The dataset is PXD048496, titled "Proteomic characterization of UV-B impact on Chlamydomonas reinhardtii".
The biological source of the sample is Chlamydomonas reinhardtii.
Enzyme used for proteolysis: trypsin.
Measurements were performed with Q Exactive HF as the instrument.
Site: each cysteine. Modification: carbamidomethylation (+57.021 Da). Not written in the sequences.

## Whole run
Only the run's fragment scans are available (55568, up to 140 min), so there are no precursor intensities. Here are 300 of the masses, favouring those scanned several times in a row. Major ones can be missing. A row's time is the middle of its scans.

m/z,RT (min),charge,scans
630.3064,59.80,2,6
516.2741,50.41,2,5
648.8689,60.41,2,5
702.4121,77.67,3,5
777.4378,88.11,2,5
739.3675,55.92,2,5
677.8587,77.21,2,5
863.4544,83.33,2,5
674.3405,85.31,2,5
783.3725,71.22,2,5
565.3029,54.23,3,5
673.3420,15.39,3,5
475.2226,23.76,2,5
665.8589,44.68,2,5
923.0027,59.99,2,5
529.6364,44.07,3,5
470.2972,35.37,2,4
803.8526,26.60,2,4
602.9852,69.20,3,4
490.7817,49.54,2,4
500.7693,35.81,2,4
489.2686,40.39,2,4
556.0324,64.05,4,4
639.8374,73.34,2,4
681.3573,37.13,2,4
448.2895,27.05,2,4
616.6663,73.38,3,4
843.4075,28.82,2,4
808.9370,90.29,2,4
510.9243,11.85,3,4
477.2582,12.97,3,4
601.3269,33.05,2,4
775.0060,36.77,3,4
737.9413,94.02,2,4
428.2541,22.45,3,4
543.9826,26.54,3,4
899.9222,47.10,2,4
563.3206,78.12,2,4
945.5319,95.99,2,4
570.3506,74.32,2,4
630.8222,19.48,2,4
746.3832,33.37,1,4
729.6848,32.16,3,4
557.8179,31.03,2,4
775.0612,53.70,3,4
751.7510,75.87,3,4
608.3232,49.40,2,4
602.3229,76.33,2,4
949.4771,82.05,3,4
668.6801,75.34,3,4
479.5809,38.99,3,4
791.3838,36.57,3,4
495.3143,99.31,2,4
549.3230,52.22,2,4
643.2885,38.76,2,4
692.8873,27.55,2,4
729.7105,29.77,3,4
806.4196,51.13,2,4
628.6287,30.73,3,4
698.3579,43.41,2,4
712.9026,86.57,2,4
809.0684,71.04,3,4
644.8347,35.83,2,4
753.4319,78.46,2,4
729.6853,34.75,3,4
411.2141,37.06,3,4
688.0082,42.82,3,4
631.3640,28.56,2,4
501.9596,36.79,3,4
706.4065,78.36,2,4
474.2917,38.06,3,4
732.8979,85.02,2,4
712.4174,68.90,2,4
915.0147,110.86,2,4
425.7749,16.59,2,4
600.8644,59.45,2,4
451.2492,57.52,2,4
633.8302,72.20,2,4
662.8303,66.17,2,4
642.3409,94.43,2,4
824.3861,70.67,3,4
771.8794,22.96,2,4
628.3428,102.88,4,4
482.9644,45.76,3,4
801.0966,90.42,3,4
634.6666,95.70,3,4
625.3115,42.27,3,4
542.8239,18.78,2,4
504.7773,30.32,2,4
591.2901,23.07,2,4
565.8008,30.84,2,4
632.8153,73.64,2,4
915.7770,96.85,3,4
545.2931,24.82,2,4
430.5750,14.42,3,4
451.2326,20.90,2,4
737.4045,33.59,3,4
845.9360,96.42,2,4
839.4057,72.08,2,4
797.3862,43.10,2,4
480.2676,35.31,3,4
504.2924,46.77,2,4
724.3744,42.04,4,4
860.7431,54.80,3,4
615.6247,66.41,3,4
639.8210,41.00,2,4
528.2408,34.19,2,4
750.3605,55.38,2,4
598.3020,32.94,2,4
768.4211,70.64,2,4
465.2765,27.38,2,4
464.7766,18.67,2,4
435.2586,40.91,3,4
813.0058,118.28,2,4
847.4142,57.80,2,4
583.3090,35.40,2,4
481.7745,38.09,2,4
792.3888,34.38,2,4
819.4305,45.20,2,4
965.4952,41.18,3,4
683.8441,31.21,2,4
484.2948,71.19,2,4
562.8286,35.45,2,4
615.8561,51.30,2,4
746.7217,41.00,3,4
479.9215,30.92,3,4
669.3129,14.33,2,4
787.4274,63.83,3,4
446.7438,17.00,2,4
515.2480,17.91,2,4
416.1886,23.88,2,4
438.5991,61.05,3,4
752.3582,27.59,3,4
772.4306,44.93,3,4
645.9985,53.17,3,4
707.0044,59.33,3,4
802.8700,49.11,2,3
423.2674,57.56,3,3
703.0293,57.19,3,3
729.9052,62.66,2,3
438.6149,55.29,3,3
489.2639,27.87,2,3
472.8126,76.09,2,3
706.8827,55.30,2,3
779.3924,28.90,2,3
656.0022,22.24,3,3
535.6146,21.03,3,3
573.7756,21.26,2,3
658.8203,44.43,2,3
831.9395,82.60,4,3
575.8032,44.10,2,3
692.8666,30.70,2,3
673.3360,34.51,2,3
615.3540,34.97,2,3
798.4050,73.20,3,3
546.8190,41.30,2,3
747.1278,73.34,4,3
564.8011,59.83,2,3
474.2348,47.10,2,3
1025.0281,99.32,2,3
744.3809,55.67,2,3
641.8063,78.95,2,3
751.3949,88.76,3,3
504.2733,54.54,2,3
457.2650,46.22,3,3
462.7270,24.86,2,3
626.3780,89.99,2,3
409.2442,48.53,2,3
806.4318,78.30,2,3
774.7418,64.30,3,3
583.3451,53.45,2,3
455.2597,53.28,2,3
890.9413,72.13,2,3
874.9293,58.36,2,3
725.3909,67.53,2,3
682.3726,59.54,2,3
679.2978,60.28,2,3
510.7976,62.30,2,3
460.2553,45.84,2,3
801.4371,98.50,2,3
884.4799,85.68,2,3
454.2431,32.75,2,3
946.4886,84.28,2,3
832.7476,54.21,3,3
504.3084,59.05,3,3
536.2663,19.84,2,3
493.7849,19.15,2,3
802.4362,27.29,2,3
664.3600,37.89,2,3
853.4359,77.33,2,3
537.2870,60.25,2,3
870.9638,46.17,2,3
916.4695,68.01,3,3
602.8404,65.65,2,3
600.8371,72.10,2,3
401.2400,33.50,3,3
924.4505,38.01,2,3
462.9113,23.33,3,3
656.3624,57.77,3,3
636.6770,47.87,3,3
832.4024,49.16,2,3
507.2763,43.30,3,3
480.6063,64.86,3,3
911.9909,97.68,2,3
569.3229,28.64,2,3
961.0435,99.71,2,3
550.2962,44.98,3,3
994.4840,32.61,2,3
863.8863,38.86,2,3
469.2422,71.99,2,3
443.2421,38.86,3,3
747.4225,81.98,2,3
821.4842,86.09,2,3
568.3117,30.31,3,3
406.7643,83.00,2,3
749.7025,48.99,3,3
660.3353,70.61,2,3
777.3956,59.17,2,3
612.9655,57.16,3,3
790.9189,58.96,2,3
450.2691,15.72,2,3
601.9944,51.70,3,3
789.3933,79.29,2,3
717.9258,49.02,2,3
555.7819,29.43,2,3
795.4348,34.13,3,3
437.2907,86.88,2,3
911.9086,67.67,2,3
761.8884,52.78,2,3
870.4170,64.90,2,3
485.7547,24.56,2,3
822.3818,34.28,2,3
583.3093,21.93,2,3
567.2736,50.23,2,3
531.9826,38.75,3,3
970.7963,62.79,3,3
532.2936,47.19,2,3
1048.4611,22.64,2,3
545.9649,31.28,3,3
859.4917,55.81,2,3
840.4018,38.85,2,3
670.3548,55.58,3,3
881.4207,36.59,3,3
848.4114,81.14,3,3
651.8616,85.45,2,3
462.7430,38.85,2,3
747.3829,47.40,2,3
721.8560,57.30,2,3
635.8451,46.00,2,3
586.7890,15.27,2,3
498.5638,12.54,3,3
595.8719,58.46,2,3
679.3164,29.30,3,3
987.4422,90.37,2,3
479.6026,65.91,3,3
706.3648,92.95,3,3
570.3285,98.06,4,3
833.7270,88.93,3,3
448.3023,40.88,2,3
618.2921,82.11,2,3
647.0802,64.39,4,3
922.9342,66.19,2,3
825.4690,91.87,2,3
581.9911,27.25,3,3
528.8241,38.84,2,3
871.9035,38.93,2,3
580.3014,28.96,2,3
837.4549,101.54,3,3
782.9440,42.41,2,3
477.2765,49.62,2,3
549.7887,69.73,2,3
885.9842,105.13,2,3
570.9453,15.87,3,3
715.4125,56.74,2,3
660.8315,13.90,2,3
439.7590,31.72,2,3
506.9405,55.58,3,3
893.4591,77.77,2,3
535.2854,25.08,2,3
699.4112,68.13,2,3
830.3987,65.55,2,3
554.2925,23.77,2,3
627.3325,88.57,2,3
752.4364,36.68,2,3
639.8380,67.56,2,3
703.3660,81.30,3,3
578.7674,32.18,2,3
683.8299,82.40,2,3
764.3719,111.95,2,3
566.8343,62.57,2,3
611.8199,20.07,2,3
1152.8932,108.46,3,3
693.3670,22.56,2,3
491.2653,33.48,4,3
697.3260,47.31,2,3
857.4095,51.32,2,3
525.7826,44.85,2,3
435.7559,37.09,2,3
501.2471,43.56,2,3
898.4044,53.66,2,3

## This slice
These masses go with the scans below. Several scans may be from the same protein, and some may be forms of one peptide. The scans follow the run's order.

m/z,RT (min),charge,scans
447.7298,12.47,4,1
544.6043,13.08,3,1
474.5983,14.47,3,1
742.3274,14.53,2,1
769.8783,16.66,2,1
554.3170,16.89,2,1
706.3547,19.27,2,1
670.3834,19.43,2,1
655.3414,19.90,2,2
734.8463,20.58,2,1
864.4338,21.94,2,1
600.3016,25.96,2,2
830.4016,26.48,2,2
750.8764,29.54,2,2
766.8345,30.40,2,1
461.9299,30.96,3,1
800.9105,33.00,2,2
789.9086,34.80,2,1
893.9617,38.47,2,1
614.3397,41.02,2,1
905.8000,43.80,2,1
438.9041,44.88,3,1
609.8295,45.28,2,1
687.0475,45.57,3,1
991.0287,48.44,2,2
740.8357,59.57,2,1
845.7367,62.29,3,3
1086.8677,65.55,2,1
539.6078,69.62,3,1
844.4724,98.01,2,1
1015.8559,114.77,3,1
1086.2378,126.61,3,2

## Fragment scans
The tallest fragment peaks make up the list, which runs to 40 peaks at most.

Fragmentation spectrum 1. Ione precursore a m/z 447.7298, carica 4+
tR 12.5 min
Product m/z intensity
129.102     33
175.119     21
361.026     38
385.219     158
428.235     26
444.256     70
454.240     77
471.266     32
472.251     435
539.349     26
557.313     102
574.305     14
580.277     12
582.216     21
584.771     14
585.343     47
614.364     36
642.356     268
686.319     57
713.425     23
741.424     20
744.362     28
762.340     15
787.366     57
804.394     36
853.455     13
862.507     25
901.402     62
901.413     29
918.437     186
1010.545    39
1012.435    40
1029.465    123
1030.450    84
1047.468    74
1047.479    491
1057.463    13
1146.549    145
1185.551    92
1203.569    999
Hits: {"RLDSIGVENTEENRR": 0.99}
From: Fructose-bisphosphate aldolase 1, chloroplastic (ALDCHL, Q42690)
Fragment matches: 175.119 = y(1) +R | 574.305 = y(4) +ENR | 804.394 = y(6) +TE | 918.437 = y(7) +N | 1047.479 = y(8) +E | 1146.549 = y(9) +V | 1203.569 = y(10) +G | 385.219 = b(3) +RLD | 472.251 = b(4) +S | 642.356 = b(6) +IG | 741.424 = b(7) +V | 428.235 = y(3)-NH3 | 686.319 = y(5)-NH3 | 787.366 = y(6)-NH3 | 901.413 = y(7)-NH3 | 1029.465 = y(8)-H2O | 1030.450 = y(8)-NH3 | 1185.551 = y(10)-H2O | 454.240 = b(4)-H2O | 444.256 = a(4) | 614.364 = a(6) | 713.425 = a(7)

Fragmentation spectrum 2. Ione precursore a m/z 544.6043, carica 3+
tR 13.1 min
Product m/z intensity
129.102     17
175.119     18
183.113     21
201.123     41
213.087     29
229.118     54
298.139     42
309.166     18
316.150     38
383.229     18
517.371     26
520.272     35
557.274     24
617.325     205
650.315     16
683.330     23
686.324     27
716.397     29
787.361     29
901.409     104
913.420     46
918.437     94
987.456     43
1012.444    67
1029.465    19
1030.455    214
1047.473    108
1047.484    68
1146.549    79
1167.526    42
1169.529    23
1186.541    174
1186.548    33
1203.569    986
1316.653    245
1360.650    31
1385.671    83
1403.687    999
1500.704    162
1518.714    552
Against scan 1, the neutral mass is about 156.10 Da lighter. The peaks in common include scan 1's y(1), y(7), y(8), y(9) and y(10). Moved by the same mass: that scan's b(3) to 229.118 (b(2) here), b(4) to 316.150 (b(3) here).
Hits: {"LDSIGVENTEENRR": 0.99}
From: Fructose-bisphosphate aldolase 1, chloroplastic (ALDCHL, Q42690)
Fragment matches: 175.119 = y(1) +R | 918.437 = y(7) | 1047.484 = y(8) +E | 1146.549 = y(9) +V | 1203.569 = y(10) +G | 1316.653 = y(11) +I | 1403.687 = y(12) +S | 1518.714 = y(13) +D | 229.118 = b(2) +LD | 316.150 = b(3) +S | 557.274 = y(4)-NH3 | 686.324 = y(5)-NH3 | 901.409 = y(7)-NH3 | 1029.465 = y(8)-H2O | 1030.455 = y(8)-NH3 | 1186.548 = y(10)-NH3 | 650.315 = y(11)-NH3++ | 1385.671 = y(12)-H2O | 1500.704 = y(13)-H2O | 298.139 = b(3)-H2O | 1169.529 = b(11)-H2O | 201.123 = a(2)

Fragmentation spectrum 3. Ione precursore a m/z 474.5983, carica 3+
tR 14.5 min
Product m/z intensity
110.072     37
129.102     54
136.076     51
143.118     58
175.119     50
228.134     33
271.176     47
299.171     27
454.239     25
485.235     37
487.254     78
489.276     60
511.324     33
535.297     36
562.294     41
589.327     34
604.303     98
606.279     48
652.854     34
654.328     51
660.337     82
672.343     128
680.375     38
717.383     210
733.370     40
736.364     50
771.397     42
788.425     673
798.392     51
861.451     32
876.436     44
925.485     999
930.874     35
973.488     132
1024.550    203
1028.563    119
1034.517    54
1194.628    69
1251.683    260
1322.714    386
Hits: {"VAGGIVHALDREGK": 0.99}
From: Coatomer subunit alpha (CHLRE_13g565850v5, A0A2K3CZA0)
Fragment matches: 489.276 = y(4) | 604.303 = y(5) +D | 717.383 = y(6) +L | 788.425 = y(7) +A | 925.485 = y(8) +H | 1024.550 = y(9) +V | 1251.683 = y(12) +GGI | 1322.714 = y(13) +A | 228.134 = b(3) +VAG | 129.102 = y(1)-H2O | 771.397 = y(7)-NH3 | 454.239 = y(8)-H2O++ | 652.854 = y(13)-H2O++ | 143.118 = a(2) | 299.171 = internal-AGGI | 110.072 = imm H

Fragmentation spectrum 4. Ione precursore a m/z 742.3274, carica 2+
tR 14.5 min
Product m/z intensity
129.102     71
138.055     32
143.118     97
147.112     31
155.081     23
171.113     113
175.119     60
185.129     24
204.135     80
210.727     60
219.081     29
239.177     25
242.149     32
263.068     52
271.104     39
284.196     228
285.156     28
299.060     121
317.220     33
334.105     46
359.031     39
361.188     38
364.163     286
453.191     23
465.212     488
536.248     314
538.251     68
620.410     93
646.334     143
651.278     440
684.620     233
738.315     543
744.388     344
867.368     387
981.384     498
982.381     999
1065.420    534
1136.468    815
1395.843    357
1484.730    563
Hits: {"GILAM[+15.9949]DESN[+0.9840]ATCGK": 0.99}
From: Fructose-bisphosphate aldolase 1, chloroplastic (ALDCHL, Q42690)
Fragment matches: 147.112 = y(1) +K | 204.135 = y(2) +G | 364.163 = y(3) +C | 465.212 = y(4) +T | 536.248 = y(5) +A | 651.278 = y(6) +N[+0.9840] | 738.315 = y(7) +S | 867.368 = y(8) +E | 982.381 = y(9) +D | 171.113 = b(2) +GI | 284.196 = b(3) +L | 129.102 = y(1)-H2O | 1065.420 = y(10)-CH4SO | 143.118 = a(2) | 185.129 = internal-LA | 219.081 = internal-AM[+15.9949] | 263.068 = internal-M[+15.9949]D | 334.105 = internal-AM[+15.9949]D

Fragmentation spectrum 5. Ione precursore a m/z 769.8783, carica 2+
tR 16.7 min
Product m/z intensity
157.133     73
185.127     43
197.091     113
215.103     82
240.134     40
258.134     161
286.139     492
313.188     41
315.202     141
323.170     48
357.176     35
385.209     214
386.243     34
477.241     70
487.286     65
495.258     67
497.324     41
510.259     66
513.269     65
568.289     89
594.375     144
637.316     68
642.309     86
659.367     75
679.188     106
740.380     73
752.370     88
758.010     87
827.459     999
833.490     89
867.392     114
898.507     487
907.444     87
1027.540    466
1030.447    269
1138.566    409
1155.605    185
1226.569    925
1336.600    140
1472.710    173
Hits: {"AIQPVYNNEYEAK": 0.90}
From: Glycoside hydrolase family 42 N-terminal domain-containing protein (CHLRE_02g117250v5, A0A2K3E3E1)
Fragment matches: 510.259 = y(4) | 867.392 = y(7) +NNE | 1030.447 = y(8) +Y | 1226.569 = y(10) +PV | 185.127 = b(2) +AI | 313.188 = b(3) +Q | 1336.600 = y(11)-H2O | 157.133 = a(2)

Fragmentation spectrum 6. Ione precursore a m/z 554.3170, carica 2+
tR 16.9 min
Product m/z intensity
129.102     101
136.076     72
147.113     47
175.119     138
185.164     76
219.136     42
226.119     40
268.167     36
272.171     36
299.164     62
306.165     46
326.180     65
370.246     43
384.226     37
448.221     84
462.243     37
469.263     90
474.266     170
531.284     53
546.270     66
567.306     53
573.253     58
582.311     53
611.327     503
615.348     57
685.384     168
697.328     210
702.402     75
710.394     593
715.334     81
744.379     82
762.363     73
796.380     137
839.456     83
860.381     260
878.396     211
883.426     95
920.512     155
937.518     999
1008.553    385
Relative to scan 3, this peptide measures about 314.15 Da lighter. Shifted by that mass: that scan's y(4) to 175.119 (y(1) here), y(7) to 474.266 (y(4) here), y(8) to 611.327 (y(5) here), y(9) to 710.394 (y(6) here), y(12) to 937.518 (y(9) here).
Hits: {"VAGGIVHALDR": 0.99}
From: Coatomer subunit alpha (CHLRE_13g565850v5, A0A2K3CZA0)
Fragment matches: 175.119 = y(1) +R | 474.266 = y(4) +ALD | 611.327 = y(5) +H | 306.165 = y(5)++ | 710.394 = y(6) +V | 937.518 = y(9) +GGI | 469.263 = y(9)++ | 1008.553 = y(10) +A

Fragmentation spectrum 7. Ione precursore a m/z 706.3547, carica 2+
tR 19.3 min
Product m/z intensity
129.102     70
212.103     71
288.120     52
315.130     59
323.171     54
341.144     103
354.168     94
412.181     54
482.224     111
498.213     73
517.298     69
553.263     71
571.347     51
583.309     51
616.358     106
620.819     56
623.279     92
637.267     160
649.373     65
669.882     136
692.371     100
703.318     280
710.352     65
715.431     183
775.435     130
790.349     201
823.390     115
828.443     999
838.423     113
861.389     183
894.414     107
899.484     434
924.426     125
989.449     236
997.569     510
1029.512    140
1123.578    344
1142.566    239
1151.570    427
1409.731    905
Hits: {"TAPNEAPDVGELAK": 0.90}
From: 182392m (182392m, D5LAY7)
Fragment matches: 517.298 = y(5) | 616.358 = y(6) +V | 828.443 = y(8) +PD | 899.484 = y(9) +A | 1142.566 = y(11) +NE | 129.102 = y(1)-H2O | 315.130 = internal-NEA | 341.144 = internal-PNE | 412.181 = internal-APNE

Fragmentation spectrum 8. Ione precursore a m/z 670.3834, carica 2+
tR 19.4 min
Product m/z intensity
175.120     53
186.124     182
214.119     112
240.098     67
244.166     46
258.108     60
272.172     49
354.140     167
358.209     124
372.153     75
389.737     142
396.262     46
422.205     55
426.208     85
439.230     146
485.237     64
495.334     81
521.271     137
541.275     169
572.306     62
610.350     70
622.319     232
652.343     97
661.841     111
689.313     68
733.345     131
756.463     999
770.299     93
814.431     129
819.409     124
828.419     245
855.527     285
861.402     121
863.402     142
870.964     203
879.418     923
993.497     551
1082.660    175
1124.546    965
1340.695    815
Hits: {"EQNIVPGIKVDK": 0.90}
From: Fructose-bisphosphate aldolase 1, chloroplastic (ALDCHL, Q42690)
Fragment matches: 756.463 = y(7) | 855.527 = y(8) +V | 1082.660 = y(10) +NI | 258.108 = b(2) +EQ | 372.153 = b(3) +N | 485.237 = b(4) +I | 240.098 = b(2)-H2O | 354.140 = b(3)-H2O | 396.262 = internal-PGIK | 495.334 = internal-PGIKV
Further peaks fit a co-eluting peptide: NVMIEQTYGGPK (2+, m/z 668.83): 214.119 = b(2) | 244.166 = y(2) | 358.209 = y(4) | 521.271 = y(5) | 622.319 = y(6) | 879.418 = y(8)

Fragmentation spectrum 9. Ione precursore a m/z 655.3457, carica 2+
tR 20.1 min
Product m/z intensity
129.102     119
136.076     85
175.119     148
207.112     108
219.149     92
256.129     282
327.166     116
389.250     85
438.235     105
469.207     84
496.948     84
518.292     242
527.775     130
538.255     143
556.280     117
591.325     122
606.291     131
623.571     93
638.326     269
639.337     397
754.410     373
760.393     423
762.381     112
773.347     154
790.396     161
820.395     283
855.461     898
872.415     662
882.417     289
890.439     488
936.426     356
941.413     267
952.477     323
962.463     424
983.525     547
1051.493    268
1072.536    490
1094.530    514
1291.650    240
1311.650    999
Hits: {"[+27.9949]-LGGAQTVHETIR": 0.85, "other": 0.15}
From: Coatomer subunit alpha (CHLRE_13g565850v5, A0A2K3CZA0)
Fragment matches: 175.119 = y(1) +R | 389.250 = y(3) +TI | 518.292 = y(4) +E | 754.410 = y(6) +VH | 855.461 = y(7) +T | 983.525 = y(8) +Q | 256.129 = b(3) +[+27.9949]-LGG | 327.166 = b(4) +A | 556.280 = b(6) +QT | 538.255 = b(6)-H2O

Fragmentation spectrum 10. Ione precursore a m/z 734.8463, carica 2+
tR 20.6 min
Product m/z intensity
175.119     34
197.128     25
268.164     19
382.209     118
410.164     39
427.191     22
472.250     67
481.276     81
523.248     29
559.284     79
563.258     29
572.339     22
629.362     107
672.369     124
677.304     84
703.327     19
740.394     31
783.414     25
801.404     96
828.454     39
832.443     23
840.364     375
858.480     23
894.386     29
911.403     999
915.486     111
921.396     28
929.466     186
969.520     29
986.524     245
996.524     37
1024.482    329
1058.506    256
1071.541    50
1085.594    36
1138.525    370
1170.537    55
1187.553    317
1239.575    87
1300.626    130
Hits: {"GATTNIAYNCLDR": 0.99}
From: acetate--CoA ligase (CHLRE_01g055408v5, A8JCQ8)
Fragment matches: 175.119 = y(1) +R | 563.258 = y(4) +CLD | 677.304 = y(5) +N | 840.364 = y(6) +Y | 911.403 = y(7) +A | 1024.482 = y(8) +I | 1138.525 = y(9) +N | 1239.575 = y(10) +T | 894.386 = y(7)-NH3 | 427.191 = b(5)-H2O

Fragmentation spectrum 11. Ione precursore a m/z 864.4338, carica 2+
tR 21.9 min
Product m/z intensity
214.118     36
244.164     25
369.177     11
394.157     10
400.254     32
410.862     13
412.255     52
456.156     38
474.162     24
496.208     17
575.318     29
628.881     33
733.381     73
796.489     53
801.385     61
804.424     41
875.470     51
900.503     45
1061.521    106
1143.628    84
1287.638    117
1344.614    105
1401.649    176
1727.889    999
Hits: {"AAALGGPEDAAAASYPAPK": 0.99}
From: SURF1-like protein (CHLRE_16g664700v5, A8JF96)
Fragment matches: 244.164 = y(2) +PK | 412.255 = y(4) +PA | 575.318 = y(5) +Y | 733.381 = y(7) +AS | 804.424 = y(8) +A | 875.470 = y(9) +A | 1061.521 = y(11) +DA | 1287.638 = y(13) +PE | 1401.649 = y(15) +GG | 214.118 = b(3) +AAA

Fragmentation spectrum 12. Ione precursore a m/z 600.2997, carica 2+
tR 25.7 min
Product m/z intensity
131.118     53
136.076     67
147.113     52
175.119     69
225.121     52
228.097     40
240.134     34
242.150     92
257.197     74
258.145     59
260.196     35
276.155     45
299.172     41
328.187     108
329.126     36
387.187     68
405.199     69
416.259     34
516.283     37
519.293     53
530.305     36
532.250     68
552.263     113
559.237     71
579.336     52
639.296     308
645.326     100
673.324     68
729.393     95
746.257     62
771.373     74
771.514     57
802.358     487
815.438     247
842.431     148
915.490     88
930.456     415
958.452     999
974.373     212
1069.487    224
Hits: {"LQGVYSFEEK": 0.99}
From: Uncharacterized protein (CHLRE_12g516450v5, A8JHY4)
Fragment matches: 147.113 = y(1) +K | 276.155 = y(2) +E | 405.199 = y(3) +E | 552.263 = y(4) +F | 639.296 = y(5) +S | 802.358 = y(6) +Y | 958.452 = y(8) +GV | 242.150 = b(2) +LQ | 299.172 = b(3) +G | 258.145 = y(2)-H2O | 387.187 = y(3)-H2O | 1069.487 = y(9)-NH3 | 225.121 = b(2)-NH3 | 136.076 = imm Y

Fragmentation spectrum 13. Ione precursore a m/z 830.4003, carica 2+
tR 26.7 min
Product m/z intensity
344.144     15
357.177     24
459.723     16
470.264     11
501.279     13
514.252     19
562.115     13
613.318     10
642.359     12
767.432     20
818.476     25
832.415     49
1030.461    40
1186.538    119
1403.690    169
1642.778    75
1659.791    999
Hits: {"[+27.9949]-LDSIGVENTEENRR": 0.40, "other": 0.60}
From: Fructose-bisphosphate aldolase 1, chloroplastic (ALDCHL, Q42690), if the peptide is right
Fragment matches: 459.723 = y(7)++ | 1403.690 = y(12) | 344.144 = b(3) +[+27.9949]-LDS | 514.252 = b(5) +IG | 613.318 = b(6) +V | 1030.461 = y(8)-NH3 | 1186.538 = y(10)-NH3 | 1659.791 = precursor

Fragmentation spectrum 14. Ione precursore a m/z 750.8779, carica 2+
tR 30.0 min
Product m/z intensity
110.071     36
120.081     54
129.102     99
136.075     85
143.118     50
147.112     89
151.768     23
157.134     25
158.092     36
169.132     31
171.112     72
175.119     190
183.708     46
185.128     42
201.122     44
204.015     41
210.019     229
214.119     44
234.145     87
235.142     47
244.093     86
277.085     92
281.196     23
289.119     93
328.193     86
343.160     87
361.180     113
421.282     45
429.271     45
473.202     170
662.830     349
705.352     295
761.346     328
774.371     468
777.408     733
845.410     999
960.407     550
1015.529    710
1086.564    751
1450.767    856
Hits: {"AEAAAAAVAAAAAEGER at M+1": 0.65, "other": 0.35}
From: Uncharacterized protein (CHLRE_13g589167v5, A0A2K3D117), if the peptide is right
Fragment matches: 175.119 = y(1) +R | 361.180 = y(3) +GE | 774.371 = y(8) | 845.410 = y(9) +A | 1015.529 = y(11) +AV | 1086.564 = y(12) +A | 343.160 = b(4) | 158.092 = y(1)-NH3 | 473.202 = y(4)-NH3 | 143.118 = internal-AV-CO | 171.112 = internal-AV | 214.119 = internal-AAA

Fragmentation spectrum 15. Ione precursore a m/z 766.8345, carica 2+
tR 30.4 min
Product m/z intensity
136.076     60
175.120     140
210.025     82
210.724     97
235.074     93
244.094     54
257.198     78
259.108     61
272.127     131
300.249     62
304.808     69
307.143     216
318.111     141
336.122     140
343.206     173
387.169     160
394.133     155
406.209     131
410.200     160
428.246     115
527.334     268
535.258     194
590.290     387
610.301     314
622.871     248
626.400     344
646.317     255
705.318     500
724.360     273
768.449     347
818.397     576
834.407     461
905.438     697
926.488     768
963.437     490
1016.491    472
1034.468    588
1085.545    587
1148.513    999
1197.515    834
Hits: {"SM[+15.9949]TYAEALDEVCK": 0.99}
From: acetate--CoA ligase (CHLRE_01g055408v5, A8JCQ8)
Fragment matches: 307.143 = y(2) +CK | 406.209 = y(3) +V | 535.258 = y(4) +E | 834.407 = y(7) +ALD | 963.437 = y(8) +E | 1034.468 = y(9) +A | 235.074 = b(2) +SM[+15.9949] | 336.122 = b(3) +T | 1016.491 = y(9)-H2O | 318.111 = b(3)-H2O | 136.076 = imm Y

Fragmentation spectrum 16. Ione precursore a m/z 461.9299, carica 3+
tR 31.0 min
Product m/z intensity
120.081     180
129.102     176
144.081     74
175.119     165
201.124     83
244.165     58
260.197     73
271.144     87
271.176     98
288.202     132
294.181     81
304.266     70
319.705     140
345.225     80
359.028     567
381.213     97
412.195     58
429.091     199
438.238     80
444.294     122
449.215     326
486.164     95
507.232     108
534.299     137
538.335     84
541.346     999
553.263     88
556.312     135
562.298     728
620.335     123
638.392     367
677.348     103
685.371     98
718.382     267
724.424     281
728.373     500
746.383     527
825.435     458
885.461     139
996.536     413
Hits: {"RYELPSPPVAVR": 0.99}
From: CREG-like beta-barrel domain-containing protein (CHLRE_12g520200v5, A8J605)
Fragment matches: 175.119 = y(1) +R | 345.225 = y(3) +AV | 444.294 = y(4) +V | 541.346 = y(5) +P | 271.176 = y(5)++ | 638.392 = y(6) +P | 319.705 = y(6)++ | 449.215 = b(3) +RYE | 562.298 = b(4) +L | 746.383 = b(6) +PS | 728.373 = b(6)-H2O | 825.435 = b(7)-H2O | 294.181 = internal-PPV | 381.213 = internal-SPPV

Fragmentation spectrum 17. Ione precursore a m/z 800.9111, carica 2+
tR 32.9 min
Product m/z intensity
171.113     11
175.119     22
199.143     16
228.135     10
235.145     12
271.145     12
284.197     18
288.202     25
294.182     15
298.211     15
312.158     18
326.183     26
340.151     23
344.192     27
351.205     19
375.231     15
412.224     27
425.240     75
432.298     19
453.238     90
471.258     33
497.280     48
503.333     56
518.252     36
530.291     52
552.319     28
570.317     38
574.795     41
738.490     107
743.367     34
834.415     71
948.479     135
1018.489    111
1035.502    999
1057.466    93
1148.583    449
Hits: {"[-17.0265]-QDLIISNSEDKSIR": 0.99}
From: Coatomer subunit alpha (CHLRE_13g565850v5, A0A2K3CZA0)
Fragment matches: 175.119 = y(1) +R | 288.202 = y(2) +I | 375.231 = y(3) +S | 503.333 = y(4) +K | 834.415 = y(7) +SED | 948.479 = y(8) +N | 1035.502 = y(9) +S | 518.252 = y(9)++ | 1148.583 = y(10) +I | 574.795 = y(10)++ | 340.151 = b(3) +[-17.0265]-QDL | 453.238 = b(4) +I | 1018.489 = y(9)-NH3 | 312.158 = a(3) | 425.240 = a(4)

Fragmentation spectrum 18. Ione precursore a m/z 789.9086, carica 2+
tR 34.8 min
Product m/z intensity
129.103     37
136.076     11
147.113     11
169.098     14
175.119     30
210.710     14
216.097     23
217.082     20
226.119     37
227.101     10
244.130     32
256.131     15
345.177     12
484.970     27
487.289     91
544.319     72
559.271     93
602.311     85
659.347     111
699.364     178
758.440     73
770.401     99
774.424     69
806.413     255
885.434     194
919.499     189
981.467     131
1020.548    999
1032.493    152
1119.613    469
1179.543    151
Hits: {"SEDKVTLFDIQQR": 0.99}
From: Coatomer subunit alpha (CHLRE_13g565850v5, A0A2K3CZA0)
Fragment matches: 175.119 = y(1) +R | 544.319 = y(4) +IQQ | 659.347 = y(5) +D | 806.413 = y(6) +F | 919.499 = y(7) +L | 1020.548 = y(8) +T | 1119.613 = y(9) +V | 217.082 = b(2) +SE | 559.271 = b(5) +DKV | 244.130 = internal-DK

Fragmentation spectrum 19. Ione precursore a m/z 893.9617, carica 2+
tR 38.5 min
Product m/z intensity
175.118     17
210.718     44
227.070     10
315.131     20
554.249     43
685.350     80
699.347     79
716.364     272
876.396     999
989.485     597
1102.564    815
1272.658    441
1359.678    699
Hits: {"IGADASGLLICPSQQTR": 0.90}
From: Coatomer subunit alpha (CHLRE_13g565850v5, A0A2K3CZA0)
Fragment matches: 175.118 = y(1) +R | 716.364 = y(6) | 876.396 = y(7) +C | 989.485 = y(8) +I | 1102.564 = y(9) +L | 1272.658 = y(11) +GL | 685.350 = b(8) | 699.347 = y(6)-NH3 | 554.249 = b(7)-H2O | 315.131 = internal-GADA

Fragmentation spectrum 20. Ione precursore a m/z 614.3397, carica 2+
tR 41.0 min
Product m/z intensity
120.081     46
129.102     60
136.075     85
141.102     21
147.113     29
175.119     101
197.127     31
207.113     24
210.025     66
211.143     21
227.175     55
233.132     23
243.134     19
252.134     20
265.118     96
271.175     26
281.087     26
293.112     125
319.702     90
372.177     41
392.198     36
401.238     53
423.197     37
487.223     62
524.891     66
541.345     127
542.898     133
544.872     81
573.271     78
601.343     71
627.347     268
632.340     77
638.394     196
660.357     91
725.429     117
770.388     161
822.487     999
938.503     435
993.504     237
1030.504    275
Compared with scan 16, the neutral mass is about 156.10 Da lighter. Recurring here: scan 16's y(1), y(5), y(5)++, y(6) and y(6)++. Moved by the same mass: scan 16's b(3) to 293.112 (b(2) here).
Hits: {"YELPSPPVAVR": 0.99}
From: CREG-like beta-barrel domain-containing protein (CHLRE_12g520200v5, A8J605)
Fragment matches: 175.119 = y(1) +R | 541.345 = y(5) | 271.175 = y(5)++ | 638.394 = y(6) +P | 319.702 = y(6)++ | 725.429 = y(7) +S | 822.487 = y(8) +P | 293.112 = b(2) +YE | 265.118 = a(2) | 197.127 = internal-PV | 211.143 = internal-LP | 243.134 = internal-EL | 136.075 = imm Y

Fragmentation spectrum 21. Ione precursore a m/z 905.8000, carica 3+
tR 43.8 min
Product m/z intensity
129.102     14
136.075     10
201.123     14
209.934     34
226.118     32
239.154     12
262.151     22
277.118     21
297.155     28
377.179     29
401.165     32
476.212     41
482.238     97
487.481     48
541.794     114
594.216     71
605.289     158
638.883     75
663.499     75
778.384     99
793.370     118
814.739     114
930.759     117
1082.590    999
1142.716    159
Hits: {"ASVTPTEPAPQAPQQQPPAVLLDDSR at M+2": 0.60, "other": 0.40}
From: SET domain-containing protein (CHLRE_08g368700v5, A0A2K3DH51), if the peptide is right
Fragment matches: 262.151 = y(2) +SR | 377.179 = y(3) +D | 605.289 = y(5) +LD | 1082.590 = y(10) | 541.794 = y(10)++ | 201.123 = internal-VT | 226.118 = internal-PQ | 297.155 = internal-APQ | 482.238 = internal-PQQQ

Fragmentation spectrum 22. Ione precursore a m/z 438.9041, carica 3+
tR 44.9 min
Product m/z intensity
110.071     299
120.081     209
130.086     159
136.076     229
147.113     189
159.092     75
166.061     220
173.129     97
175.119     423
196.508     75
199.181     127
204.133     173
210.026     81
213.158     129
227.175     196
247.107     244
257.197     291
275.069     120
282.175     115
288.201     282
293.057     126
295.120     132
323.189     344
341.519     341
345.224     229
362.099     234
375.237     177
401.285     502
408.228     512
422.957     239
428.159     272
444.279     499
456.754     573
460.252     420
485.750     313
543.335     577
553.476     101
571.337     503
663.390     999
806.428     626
Hits: {"AVGAPGTTSLDGLR": 0.90}
From: Thiamine pyrimidine synthase (CHLRE_07g332450v5, A8IGU4)
Fragment matches: 175.119 = y(1) +R | 288.201 = y(2) +L | 345.224 = y(3) +G | 460.252 = y(4) +D

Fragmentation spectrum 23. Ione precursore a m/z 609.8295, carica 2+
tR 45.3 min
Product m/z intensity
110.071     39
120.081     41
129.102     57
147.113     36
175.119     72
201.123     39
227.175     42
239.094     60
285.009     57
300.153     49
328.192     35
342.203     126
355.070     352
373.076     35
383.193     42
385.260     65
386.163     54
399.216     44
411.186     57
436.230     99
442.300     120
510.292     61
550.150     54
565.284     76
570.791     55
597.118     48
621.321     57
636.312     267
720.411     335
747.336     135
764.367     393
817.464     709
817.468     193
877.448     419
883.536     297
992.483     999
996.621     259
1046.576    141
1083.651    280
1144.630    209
Hits: {"ILDLQAEGFGR": 0.99}
From: Uncharacterized protein (CHLRE_13g589167v5, A0A2K3D117)
Fragment matches: 175.119 = y(1) +R | 436.230 = y(4) +GFG | 636.312 = y(6) +AE | 764.367 = y(7) +Q | 877.448 = y(8) +L | 992.483 = y(9) +D | 227.175 = b(2) +IL | 342.203 = b(3) +D | 747.336 = y(7)-NH3 | 120.081 = imm F

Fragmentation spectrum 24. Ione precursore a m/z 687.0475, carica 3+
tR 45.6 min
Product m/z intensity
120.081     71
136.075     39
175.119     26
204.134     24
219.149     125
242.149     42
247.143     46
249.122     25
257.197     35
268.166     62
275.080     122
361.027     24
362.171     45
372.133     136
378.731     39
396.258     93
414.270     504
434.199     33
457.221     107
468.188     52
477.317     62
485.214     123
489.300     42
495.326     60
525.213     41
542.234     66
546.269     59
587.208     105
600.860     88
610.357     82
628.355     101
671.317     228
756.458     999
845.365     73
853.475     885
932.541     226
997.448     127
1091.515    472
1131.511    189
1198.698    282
Hits: {"FVDVMKEQNIVPGIKVDK": 0.90}
From: Fructose-bisphosphate aldolase 1, chloroplastic (ALDCHL, Q42690)
Fragment matches: 489.300 = y(4) | 756.458 = y(7) +PGI | 378.731 = y(7)++ | 247.143 = b(2) +FV | 362.171 = b(3) +D | 1091.515 = b(9) | 546.269 = b(9)++ | 219.149 = a(2) | 268.166 = internal-PGI | 396.258 = internal-PGIK | 495.326 = internal-PGIKV | 610.357 = internal-PGIKVD | 120.081 = imm F

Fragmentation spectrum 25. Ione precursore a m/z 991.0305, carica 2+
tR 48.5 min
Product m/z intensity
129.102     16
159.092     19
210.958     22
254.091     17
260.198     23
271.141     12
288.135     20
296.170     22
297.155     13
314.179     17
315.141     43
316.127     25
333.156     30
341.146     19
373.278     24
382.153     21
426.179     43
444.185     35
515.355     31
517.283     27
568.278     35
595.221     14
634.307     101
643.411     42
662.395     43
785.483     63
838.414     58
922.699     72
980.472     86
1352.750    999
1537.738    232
Hits: {"[+27.9949]-TWQGKPENVQAAQAALLK": 0.85, "other": 0.15}
From: Fructose-bisphosphate aldolase 1, chloroplastic (ALDCHL, Q42690)
Fragment matches: 260.198 = y(2) +LK | 373.278 = y(3) +L | 515.355 = y(5) +AA | 643.411 = y(6) +Q | 785.483 = y(8) +AA | 1352.750 = y(13) | 316.127 = b(2) +[+27.9949]-TW | 444.185 = b(3) +Q | 634.307 = b(11)++ | 1537.738 = b(14) +AQA | 129.102 = y(1)-H2O | 426.179 = b(3)-H2O | 288.135 = a(2) | 271.141 = internal-QAA | 314.179 = internal-QGK | 315.141 = internal-WQ | 341.146 = internal-PEN | 159.092 = imm W

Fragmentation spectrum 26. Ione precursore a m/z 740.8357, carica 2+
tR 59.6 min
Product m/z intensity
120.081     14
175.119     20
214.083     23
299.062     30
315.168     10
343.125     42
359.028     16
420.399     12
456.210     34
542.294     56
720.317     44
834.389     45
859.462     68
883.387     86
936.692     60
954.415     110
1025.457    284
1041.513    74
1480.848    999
Hits: {"[+27.9949]-NAELAAYFTHCR": 0.85, "other": 0.15}
From: Coatomer subunit alpha (CHLRE_13g565850v5, A0A2K3CZA0)
Fragment matches: 175.119 = y(1) +R | 720.317 = y(5) | 883.387 = y(6) +Y | 954.415 = y(7) +A | 1025.457 = y(8) +A | 214.083 = b(2) +[+27.9949]-NA | 343.125 = b(3) +E | 456.210 = b(4) +L | 120.081 = imm F

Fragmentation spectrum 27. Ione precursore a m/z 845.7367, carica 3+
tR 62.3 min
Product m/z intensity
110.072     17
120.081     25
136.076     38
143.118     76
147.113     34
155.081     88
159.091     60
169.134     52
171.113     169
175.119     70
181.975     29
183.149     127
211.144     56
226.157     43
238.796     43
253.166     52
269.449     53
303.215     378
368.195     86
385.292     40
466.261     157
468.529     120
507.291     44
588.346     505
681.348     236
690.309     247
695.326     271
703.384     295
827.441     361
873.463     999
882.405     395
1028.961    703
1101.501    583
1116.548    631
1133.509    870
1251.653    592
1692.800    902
Hits: {"GLVPLSNTNGESWCM[+15.9949]GLDGLDKR": 0.90}
From: Fructose-bisphosphate aldolase 1, chloroplastic (ALDCHL, Q42690)
Fragment matches: 175.119 = y(1) +R | 303.215 = y(2) +K | 588.346 = y(5) +GLD | 703.384 = y(6) +D | 873.463 = y(8) +GL | 1133.509 = y(20)++ | 171.113 = b(2) +GL | 1116.548 = y(10)-CH4SO | 143.118 = a(2) | 159.091 = imm W

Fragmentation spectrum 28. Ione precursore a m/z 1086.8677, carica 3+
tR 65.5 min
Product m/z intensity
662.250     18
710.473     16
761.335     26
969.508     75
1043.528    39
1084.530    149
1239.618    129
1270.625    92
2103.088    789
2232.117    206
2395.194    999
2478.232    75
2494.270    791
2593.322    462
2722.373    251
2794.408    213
Hits: unidentified

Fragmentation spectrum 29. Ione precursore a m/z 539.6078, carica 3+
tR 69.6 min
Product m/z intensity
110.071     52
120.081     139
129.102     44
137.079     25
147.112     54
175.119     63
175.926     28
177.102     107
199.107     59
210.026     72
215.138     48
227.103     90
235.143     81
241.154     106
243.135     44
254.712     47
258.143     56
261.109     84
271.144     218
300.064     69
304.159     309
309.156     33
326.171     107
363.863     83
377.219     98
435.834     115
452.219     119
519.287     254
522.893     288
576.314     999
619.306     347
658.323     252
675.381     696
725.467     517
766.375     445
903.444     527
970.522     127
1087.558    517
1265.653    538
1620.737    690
Hits: {"GFPEVALHFVTDER": 0.99}
From: Coatomer subunit alpha (CHLRE_13g565850v5, A0A2K3CZA0)
Fragment matches: 175.119 = y(1) +R | 304.159 = y(2) +E | 619.306 = y(5) +VTD | 766.375 = y(6) +F | 903.444 = y(7) +H | 452.219 = y(7)++ | 1087.558 = y(9) +AL | 177.102 = a(2) | 326.171 = internal-PEV | 110.071 = imm H | 120.081 = imm F

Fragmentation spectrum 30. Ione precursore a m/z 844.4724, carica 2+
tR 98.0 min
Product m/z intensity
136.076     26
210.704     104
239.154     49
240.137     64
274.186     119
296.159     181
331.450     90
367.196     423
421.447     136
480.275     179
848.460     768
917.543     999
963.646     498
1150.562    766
Hits: {"[-17.0265]-QLAALQYPYLVAQVK": 0.90}
From: SET domain-containing protein (CHLRE_08g368700v5, A0A2K3DH51)
Fragment matches: 917.543 = y(8) | 296.159 = b(3) +[-17.0265]-QLA | 367.196 = b(4) +A | 480.275 = b(5) +L | 136.076 = imm Y

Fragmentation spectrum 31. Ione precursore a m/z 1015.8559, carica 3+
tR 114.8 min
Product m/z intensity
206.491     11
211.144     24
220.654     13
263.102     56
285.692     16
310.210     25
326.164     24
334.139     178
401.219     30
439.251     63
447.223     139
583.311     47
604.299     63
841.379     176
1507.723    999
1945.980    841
Hits: {"[+27.9949]-YAAIAQNAGLVPIVEPEVLLDGEHDIDR": 0.40, "other": 0.60}
From: Fructose-bisphosphate aldolase 1, chloroplastic (ALDCHL, Q42690), if the peptide is right
Fragment matches: 841.379 = y(7) | 1507.723 = y(13) | 1945.980 = y(17) | 263.102 = b(2) +[+27.9949]-YA | 334.139 = b(3) +A | 447.223 = b(4) +I | 211.144 = internal-PI | 310.210 = internal-LVP | 439.251 = internal-PIVE

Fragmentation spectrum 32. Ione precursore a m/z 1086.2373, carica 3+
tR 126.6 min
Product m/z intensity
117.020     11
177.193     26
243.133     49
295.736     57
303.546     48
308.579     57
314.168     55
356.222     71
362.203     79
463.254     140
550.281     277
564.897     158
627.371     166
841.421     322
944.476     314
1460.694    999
Hits: {"ELLVTAPGLGQYISGAILFEETLYQSTASGK": 0.90}
From: Fructose-bisphosphate aldolase 1, chloroplastic (ALDCHL, Q42690)
Fragment matches: 362.203 = y(4) | 463.254 = y(5) +T | 550.281 = y(6) +S | 841.421 = y(8) +YQ | 1460.694 = y(13) | 243.133 = b(2) +EL | 356.222 = b(3) +L | 627.371 = b(6) +VTA

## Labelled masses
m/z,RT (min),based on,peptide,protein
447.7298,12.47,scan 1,RLDSIGVENTEENRR,ALDCHL
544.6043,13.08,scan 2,LDSIGVENTEENRR,ALDCHL
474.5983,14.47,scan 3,VAGGIVHALDREGK,Coatomer subunit alpha (A0A2K3CZA0)
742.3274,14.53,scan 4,GILAM[+15.9949]DESN[+0.9840]ATCGK,ALDCHL
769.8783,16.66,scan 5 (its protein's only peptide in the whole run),AIQPVYNNEYEAK,Glycoside hydrolase family 42 N-terminal domain-containing protein (A0A2K3E3E1) (rests on one peptide)
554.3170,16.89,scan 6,VAGGIVHALDR,Coatomer subunit alpha (A0A2K3CZA0)
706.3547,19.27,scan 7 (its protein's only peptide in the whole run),TAPNEAPDVGELAK,182392m (D5LAY7) (rests on one peptide)
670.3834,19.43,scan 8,EQNIVPGIKVDK,ALDCHL
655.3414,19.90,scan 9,[+27.9949]-LGGAQTVHETIR,Coatomer subunit alpha (A0A2K3CZA0)
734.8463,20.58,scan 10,GATTNIAYNCLDR,acetate--CoA ligase (A8JCQ8)
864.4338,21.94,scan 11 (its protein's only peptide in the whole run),AAALGGPEDAAAASYPAPK,SURF1-like protein (A8JF96) (rests on one peptide)
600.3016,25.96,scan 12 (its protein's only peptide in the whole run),LQGVYSFEEK,Uncharacterized protein (A8JHY4) (rests on one peptide)
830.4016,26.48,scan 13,[+27.9949]-LDSIGVENTEENRR (only a guess),"ALDCHL, if the peptide is right"
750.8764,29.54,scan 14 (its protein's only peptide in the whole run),AEAAAAAVAAAAAEGER at M+1 (uncertain),"Uncharacterized protein (A0A2K3D117), if the peptide is right (rests on one peptide)"
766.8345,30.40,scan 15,SM[+15.9949]TYAEALDEVCK,acetate--CoA ligase (A8JCQ8)
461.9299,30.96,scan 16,RYELPSPPVAVR,CREG-like beta-barrel domain-containing protein (A8J605)
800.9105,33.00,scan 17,[-17.0265]-QDLIISNSEDKSIR,Coatomer subunit alpha (A0A2K3CZA0)
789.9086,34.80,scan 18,SEDKVTLFDIQQR,Coatomer subunit alpha (A0A2K3CZA0)
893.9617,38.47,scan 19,IGADASGLLICPSQQTR,Coatomer subunit alpha (A0A2K3CZA0)
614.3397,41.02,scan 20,YELPSPPVAVR,CREG-like beta-barrel domain-containing protein (A8J605)
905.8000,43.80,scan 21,ASVTPTEPAPQAPQQQPPAVLLDDSR at M+2 (uncertain),"SET domain-containing protein (A0A2K3DH51), if the peptide is right"
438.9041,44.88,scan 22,AVGAPGTTSLDGLR,Thiamine pyrimidine synthase (A8IGU4)
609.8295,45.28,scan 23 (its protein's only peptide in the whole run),ILDLQAEGFGR,Uncharacterized protein (A0A2K3D117) (rests on one peptide)
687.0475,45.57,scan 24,FVDVMKEQNIVPGIKVDK,ALDCHL
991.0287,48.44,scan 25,[+27.9949]-TWQGKPENVQAAQAALLK,ALDCHL
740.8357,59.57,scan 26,[+27.9949]-NAELAAYFTHCR,Coatomer subunit alpha (A0A2K3CZA0)
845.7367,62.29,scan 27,GLVPLSNTNGESWCM[+15.9949]GLDGLDKR,ALDCHL
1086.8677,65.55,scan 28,not assigned,-
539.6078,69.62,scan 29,GFPEVALHFVTDER,Coatomer subunit alpha (A0A2K3CZA0)
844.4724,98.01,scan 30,[-17.0265]-QLAALQYPYLVAQVK,SET domain-containing protein (A0A2K3DH51)
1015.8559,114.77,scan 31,[+27.9949]-YAAIAQNAGLVPIVEPEVLLDGEHDIDR (only a guess),"ALDCHL, if the peptide is right"
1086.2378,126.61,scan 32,ELLVTAPGLGQYISGAILFEETLYQSTASGK,ALDCHL

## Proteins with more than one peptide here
- Scans 1, 2, 4, 8, 24, 25, 27 and 32: 8 peptides of Fructose-bisphosphate aldolase 1, chloroplastic (ALDCHL, Q42690). These scans cover residues 47-75, 79-109, 111-151 and 327-344 of its 377 residues. Scans 13 and 31 may belong here too.
- Scans 3, 6, 9, 17, 18, 19, 26 and 29: 8 peptides of Coatomer subunit alpha (CHLRE_13g565850v5, A0A2K3CZA0). These scans cover residues 261-274, 471-483, 521-532, 576-589, 636-649, 1104-1115 and 1229-1245 of its 1245 residues.
- Scans 10 and 15: 2 peptides of acetate--CoA ligase (CHLRE_01g055408v5, A8JCQ8). These scans cover residues 117-129 and 153-165 of its 699 residues.
- Scans 16 and 20: 2 peptides of CREG-like beta-barrel domain-containing protein (CHLRE_12g520200v5, A8J605). These scans cover residues 112-123 of its 370 residues.